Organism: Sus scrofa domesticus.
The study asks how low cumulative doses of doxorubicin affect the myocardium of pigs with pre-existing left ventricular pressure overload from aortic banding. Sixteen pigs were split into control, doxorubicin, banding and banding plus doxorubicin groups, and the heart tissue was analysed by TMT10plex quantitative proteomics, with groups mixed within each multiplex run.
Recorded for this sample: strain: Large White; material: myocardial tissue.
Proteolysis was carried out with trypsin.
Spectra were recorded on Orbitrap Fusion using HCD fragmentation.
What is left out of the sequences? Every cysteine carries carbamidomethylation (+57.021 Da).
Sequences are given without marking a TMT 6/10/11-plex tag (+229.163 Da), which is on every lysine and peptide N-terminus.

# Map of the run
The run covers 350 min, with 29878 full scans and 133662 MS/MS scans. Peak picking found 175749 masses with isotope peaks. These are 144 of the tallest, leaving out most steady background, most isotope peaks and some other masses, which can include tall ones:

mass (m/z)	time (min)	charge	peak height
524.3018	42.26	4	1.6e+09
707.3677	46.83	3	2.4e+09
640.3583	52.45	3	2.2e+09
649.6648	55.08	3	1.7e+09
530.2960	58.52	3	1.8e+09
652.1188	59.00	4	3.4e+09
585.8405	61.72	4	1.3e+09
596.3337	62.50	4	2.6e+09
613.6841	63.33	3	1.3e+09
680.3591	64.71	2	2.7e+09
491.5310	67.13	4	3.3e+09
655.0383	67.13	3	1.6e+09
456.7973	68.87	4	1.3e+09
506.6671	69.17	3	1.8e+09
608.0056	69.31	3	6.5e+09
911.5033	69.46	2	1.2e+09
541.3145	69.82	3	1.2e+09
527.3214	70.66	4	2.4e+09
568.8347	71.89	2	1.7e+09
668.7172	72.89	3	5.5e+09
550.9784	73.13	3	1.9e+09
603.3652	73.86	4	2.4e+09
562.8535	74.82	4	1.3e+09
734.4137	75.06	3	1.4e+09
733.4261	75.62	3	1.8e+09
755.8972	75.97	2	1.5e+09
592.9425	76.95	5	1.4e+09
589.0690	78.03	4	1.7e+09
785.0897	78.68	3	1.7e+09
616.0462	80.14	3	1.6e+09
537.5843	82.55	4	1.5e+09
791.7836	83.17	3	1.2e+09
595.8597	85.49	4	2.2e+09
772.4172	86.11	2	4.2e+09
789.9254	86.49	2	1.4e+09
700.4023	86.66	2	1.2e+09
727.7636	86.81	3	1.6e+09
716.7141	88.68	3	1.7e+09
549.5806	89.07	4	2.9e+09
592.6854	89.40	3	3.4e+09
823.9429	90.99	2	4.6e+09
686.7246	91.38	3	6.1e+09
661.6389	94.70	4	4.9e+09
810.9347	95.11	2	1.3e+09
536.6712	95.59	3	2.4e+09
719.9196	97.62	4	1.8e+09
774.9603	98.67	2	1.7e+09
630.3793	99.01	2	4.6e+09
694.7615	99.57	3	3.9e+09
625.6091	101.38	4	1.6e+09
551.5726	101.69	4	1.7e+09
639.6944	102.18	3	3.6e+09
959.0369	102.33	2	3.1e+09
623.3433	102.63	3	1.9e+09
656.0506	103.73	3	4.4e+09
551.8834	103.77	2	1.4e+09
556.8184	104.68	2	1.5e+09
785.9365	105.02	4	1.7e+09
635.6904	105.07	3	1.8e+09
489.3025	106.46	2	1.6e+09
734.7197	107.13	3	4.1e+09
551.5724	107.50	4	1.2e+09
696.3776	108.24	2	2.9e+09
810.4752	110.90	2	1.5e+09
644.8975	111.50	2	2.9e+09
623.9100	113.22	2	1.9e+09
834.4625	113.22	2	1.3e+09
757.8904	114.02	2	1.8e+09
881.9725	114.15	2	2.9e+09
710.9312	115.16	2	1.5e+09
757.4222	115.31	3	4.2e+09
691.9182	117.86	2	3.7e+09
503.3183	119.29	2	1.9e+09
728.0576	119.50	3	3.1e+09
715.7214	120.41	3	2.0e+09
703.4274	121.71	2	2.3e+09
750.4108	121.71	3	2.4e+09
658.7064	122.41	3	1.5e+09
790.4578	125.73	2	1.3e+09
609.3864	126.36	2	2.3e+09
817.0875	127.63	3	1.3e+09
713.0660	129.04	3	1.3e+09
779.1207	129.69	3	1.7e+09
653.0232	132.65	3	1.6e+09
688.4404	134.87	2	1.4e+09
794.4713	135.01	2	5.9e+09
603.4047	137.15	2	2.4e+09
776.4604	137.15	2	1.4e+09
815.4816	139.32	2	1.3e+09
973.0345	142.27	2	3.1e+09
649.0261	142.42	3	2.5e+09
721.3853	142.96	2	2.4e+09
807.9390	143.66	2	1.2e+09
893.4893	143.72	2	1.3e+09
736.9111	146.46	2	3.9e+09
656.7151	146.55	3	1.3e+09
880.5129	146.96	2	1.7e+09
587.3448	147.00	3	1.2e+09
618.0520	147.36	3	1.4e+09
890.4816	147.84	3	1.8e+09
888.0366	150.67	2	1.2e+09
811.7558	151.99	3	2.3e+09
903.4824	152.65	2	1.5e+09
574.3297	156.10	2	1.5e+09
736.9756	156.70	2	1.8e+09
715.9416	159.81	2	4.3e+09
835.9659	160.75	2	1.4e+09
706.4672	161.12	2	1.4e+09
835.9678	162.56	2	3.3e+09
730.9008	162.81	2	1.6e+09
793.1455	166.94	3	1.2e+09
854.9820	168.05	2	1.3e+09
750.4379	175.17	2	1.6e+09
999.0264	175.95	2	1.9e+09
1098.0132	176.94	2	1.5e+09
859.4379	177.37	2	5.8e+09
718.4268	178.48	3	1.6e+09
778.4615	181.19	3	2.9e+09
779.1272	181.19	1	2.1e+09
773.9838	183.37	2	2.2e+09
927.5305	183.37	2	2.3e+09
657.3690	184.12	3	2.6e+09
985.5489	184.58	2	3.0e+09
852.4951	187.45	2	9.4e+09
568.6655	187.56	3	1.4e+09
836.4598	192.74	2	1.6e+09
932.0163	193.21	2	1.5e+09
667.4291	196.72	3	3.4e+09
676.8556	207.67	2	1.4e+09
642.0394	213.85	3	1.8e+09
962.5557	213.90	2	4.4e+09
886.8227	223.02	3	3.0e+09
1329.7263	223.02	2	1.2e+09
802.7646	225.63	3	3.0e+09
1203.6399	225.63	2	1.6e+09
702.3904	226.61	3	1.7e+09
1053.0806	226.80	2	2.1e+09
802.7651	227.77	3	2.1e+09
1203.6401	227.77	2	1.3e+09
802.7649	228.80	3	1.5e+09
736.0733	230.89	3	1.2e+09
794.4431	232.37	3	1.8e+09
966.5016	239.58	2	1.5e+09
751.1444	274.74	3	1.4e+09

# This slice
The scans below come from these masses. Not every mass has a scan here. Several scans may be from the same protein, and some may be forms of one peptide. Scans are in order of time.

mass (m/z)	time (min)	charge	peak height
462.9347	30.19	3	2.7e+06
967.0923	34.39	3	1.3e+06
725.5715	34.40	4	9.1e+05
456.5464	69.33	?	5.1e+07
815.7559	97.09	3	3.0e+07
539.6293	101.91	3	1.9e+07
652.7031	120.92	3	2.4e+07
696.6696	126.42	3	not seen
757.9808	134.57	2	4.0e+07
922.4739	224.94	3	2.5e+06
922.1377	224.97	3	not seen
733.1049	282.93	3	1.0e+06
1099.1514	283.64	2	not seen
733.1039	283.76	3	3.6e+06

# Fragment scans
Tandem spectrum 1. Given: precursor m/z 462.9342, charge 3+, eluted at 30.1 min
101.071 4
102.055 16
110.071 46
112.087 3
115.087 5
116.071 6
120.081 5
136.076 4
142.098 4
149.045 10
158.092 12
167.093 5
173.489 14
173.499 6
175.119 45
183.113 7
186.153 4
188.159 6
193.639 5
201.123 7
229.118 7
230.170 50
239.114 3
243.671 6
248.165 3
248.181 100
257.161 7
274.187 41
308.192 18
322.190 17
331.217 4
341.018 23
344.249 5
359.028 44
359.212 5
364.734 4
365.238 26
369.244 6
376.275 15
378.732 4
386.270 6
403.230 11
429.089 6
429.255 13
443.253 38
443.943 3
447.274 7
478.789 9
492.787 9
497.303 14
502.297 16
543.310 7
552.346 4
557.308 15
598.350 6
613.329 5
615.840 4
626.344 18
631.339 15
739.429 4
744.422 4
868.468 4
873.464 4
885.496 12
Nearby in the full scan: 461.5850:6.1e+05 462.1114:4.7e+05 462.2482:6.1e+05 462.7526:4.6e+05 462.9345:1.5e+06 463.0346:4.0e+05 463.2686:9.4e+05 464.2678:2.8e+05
Proposed peptide: RQELEVEVR
Assignment confidence: 99%
Could also be: n/a
Source protein: Extended synaptotagmin-2 (A0A8D0Q8J8)
Assigned peaks: imm Q 101.071; imm E 102.055; imm R-NH3 112.087; y1-NH3 158.092; y1 175.119; b1^2 193.639; cleaved tag 230.170; y2-NH3 257.161; y2 274.187; b3^2 322.190; b4^2 378.732; b1 386.270; y3 403.230; b5^2 443.253; b6^2 492.787; b2-NH3 497.303; y4 502.297; b7^2 557.308; y5-H2O 613.329; b3-NH3 626.344; y5 631.339; b4-NH3 739.429; y6 744.422; b5-NH3 868.468; y7 873.464; b5 885.496

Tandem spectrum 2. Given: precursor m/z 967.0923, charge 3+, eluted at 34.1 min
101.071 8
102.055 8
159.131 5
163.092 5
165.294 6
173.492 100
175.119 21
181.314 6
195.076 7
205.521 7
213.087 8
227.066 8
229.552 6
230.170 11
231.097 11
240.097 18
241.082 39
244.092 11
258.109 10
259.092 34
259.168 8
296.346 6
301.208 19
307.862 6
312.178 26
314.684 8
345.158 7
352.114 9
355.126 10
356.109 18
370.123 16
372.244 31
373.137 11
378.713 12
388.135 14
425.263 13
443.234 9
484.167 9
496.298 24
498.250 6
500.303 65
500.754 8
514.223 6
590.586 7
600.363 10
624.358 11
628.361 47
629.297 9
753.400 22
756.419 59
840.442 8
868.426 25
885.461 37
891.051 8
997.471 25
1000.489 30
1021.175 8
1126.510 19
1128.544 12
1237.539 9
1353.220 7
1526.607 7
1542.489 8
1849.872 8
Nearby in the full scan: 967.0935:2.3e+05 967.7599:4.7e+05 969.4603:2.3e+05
Proposed peptide: AAQQQEDQEEEEEEEDEQALHR
Assignment confidence: 99%
Could also be: n/a
Source protein: Immunoglobulin binding protein 1 (IGBP1, A0A4X1VXZ5)
Assigned peaks: imm Q 101.071; imm E 102.055; y1 175.119; cleaved tag 230.170; internal-EE-CO 231.097; internal-QE-H2O 240.097; internal-EE-H2O 241.082; internal-DQ 244.092; internal-QE 258.109; internal-EE 259.092; b1 301.208; y2 312.178; internal-QED-H2O 355.126; internal-EEE-H2O 370.123; b2 372.244; internal-QED 373.137; internal-EEE 388.135; y3 425.263; y4 496.298; b3 500.303; internal-QQQE 514.223; a4 600.363; y5 624.358; b4 628.361; y6 753.400; b5 756.419; y7 868.426; b6 885.461; y8 997.471; b7 1000.489; y9 1126.510; b8 1128.544; y10-H2O 1237.539

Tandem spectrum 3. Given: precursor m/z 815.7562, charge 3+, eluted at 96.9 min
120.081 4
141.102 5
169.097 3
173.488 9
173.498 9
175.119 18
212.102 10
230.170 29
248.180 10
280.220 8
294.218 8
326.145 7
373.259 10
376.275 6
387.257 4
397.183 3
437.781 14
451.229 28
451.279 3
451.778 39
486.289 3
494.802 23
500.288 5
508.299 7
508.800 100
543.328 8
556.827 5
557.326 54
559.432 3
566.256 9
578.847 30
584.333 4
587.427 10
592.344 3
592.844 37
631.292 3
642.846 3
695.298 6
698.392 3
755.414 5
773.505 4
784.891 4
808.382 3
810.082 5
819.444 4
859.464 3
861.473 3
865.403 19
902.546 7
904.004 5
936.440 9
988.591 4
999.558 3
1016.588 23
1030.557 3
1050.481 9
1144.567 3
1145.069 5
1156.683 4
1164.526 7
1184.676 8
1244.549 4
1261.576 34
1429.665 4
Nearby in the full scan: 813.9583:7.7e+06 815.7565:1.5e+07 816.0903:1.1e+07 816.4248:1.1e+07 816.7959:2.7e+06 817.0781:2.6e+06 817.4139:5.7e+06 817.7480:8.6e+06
Proposed peptide: KWENPAPNNAGLEDFER
Assignment confidence: 99%
Could also be: n/a
Source protein: cAMP-dependent protein kinase catalytic subunit beta (PRKACB, P05383)
Assigned peaks: imm F 120.081; internal-PA-CO 141.102; internal-PA 169.097; y1 175.119; internal-NP 212.102; cleaved tag 230.170; b1^2 294.218; internal-PNN 326.145; b2^2 387.257; internal-APNN 397.183; y3 451.229; b3^2 451.778; b4-NH3^2 500.288; b4^2 508.800; b5^2 557.326; a1 559.432; y4 566.256; b6-NH3^2 584.333; b1 587.427; b6^2 592.844; y11^2 631.292; y5 695.298; b8^2 698.392; b9^2 755.414; b2 773.505; y6 808.382; precursor-NH3^3 810.082; b11^2 819.444; y7 865.403; b3 902.546; y8 936.440; a4 988.591; b4-NH3 999.558; b4 1016.588; y9 1050.481; a6 1156.683; y10 1164.526; b6 1184.676; y11-NH3 1244.549; y11 1261.576; y13 1429.665

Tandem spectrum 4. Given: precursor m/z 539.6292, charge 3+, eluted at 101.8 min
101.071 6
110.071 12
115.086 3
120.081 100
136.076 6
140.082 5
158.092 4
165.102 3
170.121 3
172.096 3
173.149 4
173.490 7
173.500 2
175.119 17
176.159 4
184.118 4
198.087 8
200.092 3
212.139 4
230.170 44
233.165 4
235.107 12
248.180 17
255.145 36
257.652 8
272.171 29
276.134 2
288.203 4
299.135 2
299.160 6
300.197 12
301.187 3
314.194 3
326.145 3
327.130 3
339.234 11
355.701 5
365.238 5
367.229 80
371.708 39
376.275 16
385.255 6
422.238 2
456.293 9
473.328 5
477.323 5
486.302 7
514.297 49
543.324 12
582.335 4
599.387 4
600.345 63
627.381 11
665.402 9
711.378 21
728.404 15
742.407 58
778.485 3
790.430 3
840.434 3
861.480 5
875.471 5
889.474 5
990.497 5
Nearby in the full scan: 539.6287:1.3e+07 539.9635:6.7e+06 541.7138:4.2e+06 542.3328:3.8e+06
Proposed peptide: HFLDFQGSAIPR
Assignment confidence: 99%
Could also be: n/a
Source protein: 15-oxoprostaglandin 13-reductase (PTGR3, A0A287A6F5)
Assigned peaks: imm Q 101.071; imm H 110.071; imm F 120.081; y1-NH3 158.092; y1 175.119; b1^2 184.118; cleaved tag 230.170; y2-NH3 255.145; b2^2 257.652; y2 272.171; internal-FQ 276.134; b3^2 314.194; a1 339.234; y7-H2O^2 355.701; b1 367.229; b4^2 371.708; y3 385.255; y4 456.293; a2 486.302; b2 514.297; y5 543.324; y6-H2O 582.335; a3 599.387; y6 600.345; b3 627.381; y7-NH3 711.378; y7 728.404; b4 742.407; a5 861.480; y8 875.471; b5 889.474; y9 990.497

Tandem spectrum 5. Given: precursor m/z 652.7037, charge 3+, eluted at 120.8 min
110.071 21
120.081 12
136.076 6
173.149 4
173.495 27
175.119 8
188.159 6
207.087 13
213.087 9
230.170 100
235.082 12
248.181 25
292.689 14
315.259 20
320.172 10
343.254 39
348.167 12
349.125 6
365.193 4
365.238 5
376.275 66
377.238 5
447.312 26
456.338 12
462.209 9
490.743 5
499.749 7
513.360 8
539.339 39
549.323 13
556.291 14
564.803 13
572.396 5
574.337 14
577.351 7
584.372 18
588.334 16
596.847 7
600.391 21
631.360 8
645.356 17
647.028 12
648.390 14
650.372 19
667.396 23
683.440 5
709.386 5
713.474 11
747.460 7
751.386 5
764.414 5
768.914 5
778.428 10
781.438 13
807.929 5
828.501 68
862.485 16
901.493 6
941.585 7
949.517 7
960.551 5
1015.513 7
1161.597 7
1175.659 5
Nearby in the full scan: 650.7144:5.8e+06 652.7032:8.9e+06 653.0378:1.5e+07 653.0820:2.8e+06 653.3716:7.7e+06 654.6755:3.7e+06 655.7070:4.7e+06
Proposed peptide: no reliable match

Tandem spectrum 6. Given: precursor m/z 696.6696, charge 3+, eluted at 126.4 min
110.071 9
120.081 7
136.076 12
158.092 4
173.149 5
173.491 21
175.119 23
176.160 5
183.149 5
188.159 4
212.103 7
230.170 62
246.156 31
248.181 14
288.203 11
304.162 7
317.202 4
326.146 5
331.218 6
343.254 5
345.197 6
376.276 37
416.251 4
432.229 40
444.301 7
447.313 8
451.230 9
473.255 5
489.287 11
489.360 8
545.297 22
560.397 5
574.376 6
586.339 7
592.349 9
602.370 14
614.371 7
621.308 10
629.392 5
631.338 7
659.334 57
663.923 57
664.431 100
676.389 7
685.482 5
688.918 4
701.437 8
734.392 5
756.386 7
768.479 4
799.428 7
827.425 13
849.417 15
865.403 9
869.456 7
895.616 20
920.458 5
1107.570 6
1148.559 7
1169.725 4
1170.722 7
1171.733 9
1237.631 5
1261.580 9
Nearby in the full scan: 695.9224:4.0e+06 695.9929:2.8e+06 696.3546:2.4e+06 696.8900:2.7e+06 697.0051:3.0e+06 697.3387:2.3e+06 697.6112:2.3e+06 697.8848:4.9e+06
Relative to scan 3, this peptide measures about 357.26 Da lighter. Shared peaks include that scan's y1, y3, y7 and y11. Moved by the same mass: that scan's b2 to 416.251 (b1 here), b3 to 545.297 (b2 here), b4 to 659.334 (b3 here), b6 to 827.425 (b5 here).
Proposed peptide: WENPAPNNAGLEDFER
Assignment confidence: 99%
Could also be: n/a
Source protein: cAMP-dependent protein kinase catalytic subunit beta (PRKACB, P05383)
Assigned peaks: imm F 120.081; y1-NH3 158.092; y1 175.119; cleaved tag 230.170; y2 304.162; internal-PNN 326.146; b1 416.251; y3 451.230; b2 545.297; a3 631.338; b3 659.334; b4 756.386; a5 799.428; b5 827.425; y7 865.403; y11 1261.580

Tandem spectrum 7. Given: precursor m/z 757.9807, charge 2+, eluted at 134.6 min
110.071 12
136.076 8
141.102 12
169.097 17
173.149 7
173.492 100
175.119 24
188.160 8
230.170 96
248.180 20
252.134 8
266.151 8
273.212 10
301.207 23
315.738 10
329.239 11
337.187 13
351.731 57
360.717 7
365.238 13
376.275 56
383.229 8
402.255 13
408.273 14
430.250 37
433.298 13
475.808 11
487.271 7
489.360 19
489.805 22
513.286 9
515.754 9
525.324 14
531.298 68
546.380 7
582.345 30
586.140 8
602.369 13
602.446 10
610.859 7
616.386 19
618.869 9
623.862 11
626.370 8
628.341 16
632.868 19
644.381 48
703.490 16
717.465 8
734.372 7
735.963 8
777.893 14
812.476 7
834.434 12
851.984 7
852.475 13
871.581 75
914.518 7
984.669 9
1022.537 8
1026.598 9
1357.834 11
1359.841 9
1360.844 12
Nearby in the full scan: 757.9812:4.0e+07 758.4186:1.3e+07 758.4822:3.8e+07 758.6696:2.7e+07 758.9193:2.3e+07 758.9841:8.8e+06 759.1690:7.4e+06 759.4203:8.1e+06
Proposed peptide: AETLPATLLK
Assignment confidence: 99%
Could also be: n/a
Source protein: 15-oxoprostaglandin 13-reductase (PTGR3, A0A287A6F5)
Assigned peaks: cleaved tag 230.170; a1 273.212; b1 301.207; y1 376.275; internal-TLPA 383.229; a2 402.255; b2 430.250; y2 489.360; b3-H2O 513.286; b3 531.298; y3 602.446; a4 616.386; b4-H2O 626.370; b4 644.381; y4 703.490; b6 812.476; y6 871.581; y7 984.669; b8 1026.598

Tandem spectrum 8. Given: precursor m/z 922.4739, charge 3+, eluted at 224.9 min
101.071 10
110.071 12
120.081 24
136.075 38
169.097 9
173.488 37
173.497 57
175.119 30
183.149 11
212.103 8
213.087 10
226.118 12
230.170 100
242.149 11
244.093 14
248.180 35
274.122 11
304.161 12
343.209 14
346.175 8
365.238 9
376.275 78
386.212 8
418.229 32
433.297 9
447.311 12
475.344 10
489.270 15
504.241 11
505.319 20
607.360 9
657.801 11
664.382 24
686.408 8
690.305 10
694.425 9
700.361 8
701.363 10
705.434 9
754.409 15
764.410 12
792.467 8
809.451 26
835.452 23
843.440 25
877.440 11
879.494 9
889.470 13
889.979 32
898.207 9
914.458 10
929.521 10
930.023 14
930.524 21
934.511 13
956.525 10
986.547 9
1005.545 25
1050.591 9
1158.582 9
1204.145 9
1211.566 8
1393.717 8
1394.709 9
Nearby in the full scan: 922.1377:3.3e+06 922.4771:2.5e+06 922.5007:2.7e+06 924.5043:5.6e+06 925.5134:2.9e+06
Proposed peptide: YSVGQAVAYMAPGSFAEYTVVPAR as its M+2 isotope
Assignment confidence: 75%
Could also be: n/a
Source protein: 15-oxoprostaglandin 13-reductase (PTGR3, A0A287A6F5), if the peptide is right
Assigned peaks: imm Q 101.071; imm F 120.081; imm Y 136.075; y1 175.119; cleaved tag 230.170; y3 343.209; a1 365.238; b5 764.410; b6 835.452; b7 934.511; b8 1005.545; y13 1393.717; y13 isotope 1394.709

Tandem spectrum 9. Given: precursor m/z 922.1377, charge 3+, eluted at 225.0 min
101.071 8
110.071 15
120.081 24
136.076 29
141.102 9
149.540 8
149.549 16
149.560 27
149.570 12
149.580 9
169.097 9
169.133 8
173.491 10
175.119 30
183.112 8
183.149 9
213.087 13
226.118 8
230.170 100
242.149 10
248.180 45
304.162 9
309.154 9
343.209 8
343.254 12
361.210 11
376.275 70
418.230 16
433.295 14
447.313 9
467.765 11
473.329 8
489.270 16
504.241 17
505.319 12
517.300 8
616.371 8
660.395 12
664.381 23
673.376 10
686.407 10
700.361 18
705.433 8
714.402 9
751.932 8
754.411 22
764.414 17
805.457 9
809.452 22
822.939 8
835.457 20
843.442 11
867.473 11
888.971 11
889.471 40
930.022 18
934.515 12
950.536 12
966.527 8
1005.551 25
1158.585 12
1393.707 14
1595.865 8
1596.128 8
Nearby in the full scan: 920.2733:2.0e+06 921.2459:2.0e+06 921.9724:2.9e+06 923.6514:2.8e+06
Proposed peptide: YSVGQAVAYMAPGSFAEYTVVPAR as its M+1 isotope
Assignment confidence: 90%
Could also be: n/a
Source protein: 15-oxoprostaglandin 13-reductase (PTGR3, A0A287A6F5)
Assigned peaks: imm Q 101.071; imm F 120.081; imm Y 136.076; y1 175.119; cleaved tag 230.170; y3 343.209; b5 764.414; y7 805.457; b6 835.457; b7 934.515; b8 1005.551; y13 1393.707

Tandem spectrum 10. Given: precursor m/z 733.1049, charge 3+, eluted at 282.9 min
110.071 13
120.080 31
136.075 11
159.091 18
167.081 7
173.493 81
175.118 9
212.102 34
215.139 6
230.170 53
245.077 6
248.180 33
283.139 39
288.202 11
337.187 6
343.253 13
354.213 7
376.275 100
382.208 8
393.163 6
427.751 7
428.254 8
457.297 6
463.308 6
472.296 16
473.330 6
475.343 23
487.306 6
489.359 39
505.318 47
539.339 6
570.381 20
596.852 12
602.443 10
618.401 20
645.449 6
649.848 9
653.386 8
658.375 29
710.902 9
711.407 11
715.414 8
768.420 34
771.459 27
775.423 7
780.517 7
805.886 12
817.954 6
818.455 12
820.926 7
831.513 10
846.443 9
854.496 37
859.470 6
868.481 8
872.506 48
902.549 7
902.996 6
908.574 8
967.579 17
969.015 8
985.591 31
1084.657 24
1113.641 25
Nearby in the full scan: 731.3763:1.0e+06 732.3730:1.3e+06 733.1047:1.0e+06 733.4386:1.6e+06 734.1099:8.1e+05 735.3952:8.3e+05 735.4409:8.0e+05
Proposed peptide: LEWLTLVPNAVNLEK
Assignment confidence: 99%
Could also be: n/a
Source protein: Extended synaptotagmin-2 (A0A8D0Q8J8)
Assigned peaks: imm W 159.091; internal-PN 212.102; internal-LT 215.139; cleaved tag 230.170; internal-PNA 283.139; b1 343.253; y1 376.275; internal-VPNA 382.208; b2 472.296; y2-H2O 487.306; y2 505.318; y3 618.401; b3 658.375; y4-NH3 715.414; b4 771.459; y5 831.513; b5-H2O 854.496; b5 872.506; y6 902.549; b6-H2O 967.579; b6 985.591; b7 1084.657; y8 1113.641

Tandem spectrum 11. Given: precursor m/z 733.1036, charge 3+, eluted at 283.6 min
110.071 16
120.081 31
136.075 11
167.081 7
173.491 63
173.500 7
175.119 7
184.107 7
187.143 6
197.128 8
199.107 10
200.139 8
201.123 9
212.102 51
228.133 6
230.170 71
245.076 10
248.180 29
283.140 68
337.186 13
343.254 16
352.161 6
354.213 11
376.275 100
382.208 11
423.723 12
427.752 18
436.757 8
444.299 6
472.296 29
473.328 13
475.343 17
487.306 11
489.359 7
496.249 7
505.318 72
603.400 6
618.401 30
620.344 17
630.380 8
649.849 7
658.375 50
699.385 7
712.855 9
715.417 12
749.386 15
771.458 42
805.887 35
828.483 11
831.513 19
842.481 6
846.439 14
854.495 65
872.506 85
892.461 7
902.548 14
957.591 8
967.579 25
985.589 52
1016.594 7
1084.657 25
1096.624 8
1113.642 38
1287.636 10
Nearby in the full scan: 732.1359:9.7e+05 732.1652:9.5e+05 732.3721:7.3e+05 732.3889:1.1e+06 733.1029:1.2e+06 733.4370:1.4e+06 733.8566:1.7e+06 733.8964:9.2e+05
The same precursor as scan 10. Shared peaks include scan 10's b6, b7, y1, y2, y3, y5, y6 and y8.
Proposed peptide: LEWLTLVPNAVNLEK
Assignment confidence: 99%
Could also be: n/a
Source protein: Extended synaptotagmin-2 (A0A8D0Q8J8)
Assigned peaks: internal-PN-CO 184.107; internal-VP 197.128; internal-NL-CO 200.139; internal-PN 212.102; internal-NL 228.133; cleaved tag 230.170; internal-PNA 283.140; b1 343.254; y1 376.275; internal-VPNA 382.208; a2 444.299; b2 472.296; y2-H2O 487.306; internal-PNAVN 496.249; y2 505.318; y3 618.401; a3 630.380; b3 658.375; y4-NH3 715.417; b4 771.458; y5 831.513; b5-H2O 854.495; b5 872.506; y6 902.548; a6 957.591; b6-H2O 967.579; b6 985.589; y7 1016.594; b7 1084.657; y8-NH3 1096.624; y8 1113.642

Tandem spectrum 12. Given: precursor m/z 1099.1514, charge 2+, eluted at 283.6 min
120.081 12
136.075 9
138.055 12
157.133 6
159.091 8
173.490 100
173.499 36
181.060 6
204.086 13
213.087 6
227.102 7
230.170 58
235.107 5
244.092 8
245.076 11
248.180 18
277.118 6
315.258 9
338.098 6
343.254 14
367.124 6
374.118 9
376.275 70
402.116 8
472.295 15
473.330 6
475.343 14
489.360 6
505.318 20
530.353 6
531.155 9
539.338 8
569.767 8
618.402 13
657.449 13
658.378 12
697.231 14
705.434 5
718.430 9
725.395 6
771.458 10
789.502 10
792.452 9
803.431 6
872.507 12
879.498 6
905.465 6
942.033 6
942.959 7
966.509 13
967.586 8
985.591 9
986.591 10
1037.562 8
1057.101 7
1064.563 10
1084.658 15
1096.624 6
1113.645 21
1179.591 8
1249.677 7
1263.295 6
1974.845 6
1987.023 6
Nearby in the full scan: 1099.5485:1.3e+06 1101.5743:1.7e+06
The same neutral mass as scan 11, at another charge and at about the same time. Recurring here: scan 11's b4, b5, b6, b7, y1, y2, y3 and y8.
Proposed peptide: LEWLTLVPNAVNLEK
Assignment confidence: 99%
Could also be: n/a
Source protein: Extended synaptotagmin-2 (A0A8D0Q8J8)
Assigned peaks: imm W 159.091; cleaved tag 230.170; a1 315.258; b1 343.254; y1 376.275; b2 472.295; y2 505.318; y3 618.402; b3 658.378; b4 771.458; b5 872.507; b6-H2O 967.586; b6 985.591; b6 isotope 986.591; b7 1084.658; y8-NH3 1096.624; y8 1113.645

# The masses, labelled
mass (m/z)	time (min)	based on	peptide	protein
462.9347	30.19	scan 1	RQELEVEVR	Extended synaptotagmin-2 (A0A8D0Q8J8)
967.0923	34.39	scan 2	AAQQQEDQEEEEEEEDEQALHR	IGBP1
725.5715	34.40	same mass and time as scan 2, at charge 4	AAQQQEDQEEEEEEEDEQALHR	IGBP1
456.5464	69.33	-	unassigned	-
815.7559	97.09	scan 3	KWENPAPNNAGLEDFER	PRKACB
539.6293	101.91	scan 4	HFLDFQGSAIPR	PTGR3
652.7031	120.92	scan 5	unassigned	-
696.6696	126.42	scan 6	WENPAPNNAGLEDFER	PRKACB
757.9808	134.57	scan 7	AETLPATLLK	PTGR3
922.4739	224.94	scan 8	YSVGQAVAYMAPGSFAEYTVVPAR as its M+2 isotope (uncertain)	PTGR3, if the peptide is right
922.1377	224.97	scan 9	YSVGQAVAYMAPGSFAEYTVVPAR as its M+1 isotope	PTGR3
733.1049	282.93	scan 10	LEWLTLVPNAVNLEK	Extended synaptotagmin-2 (A0A8D0Q8J8)
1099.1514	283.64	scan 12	LEWLTLVPNAVNLEK	Extended synaptotagmin-2 (A0A8D0Q8J8)
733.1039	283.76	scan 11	LEWLTLVPNAVNLEK	Extended synaptotagmin-2 (A0A8D0Q8J8)

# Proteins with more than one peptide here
- Scans 1, 10, 11 and 12: 2 peptides of Extended synaptotagmin-2 (A0A8D0Q8J8). These scans cover residues 503-517 and 597-605 of its 925 residues.
- Scans 3 and 6: 2 peptides of cAMP-dependent protein kinase catalytic subunit beta (PRKACB, P05383). These scans cover residues 30-46 of its 351 residues.
- Scans 4, 7 and 9: 3 peptides of 15-oxoprostaglandin 13-reductase (PTGR3, A0A287A6F5). These scans cover residues 20-31, 115-138 and 286-295 of its 377 residues. Scan 8 may belong here too.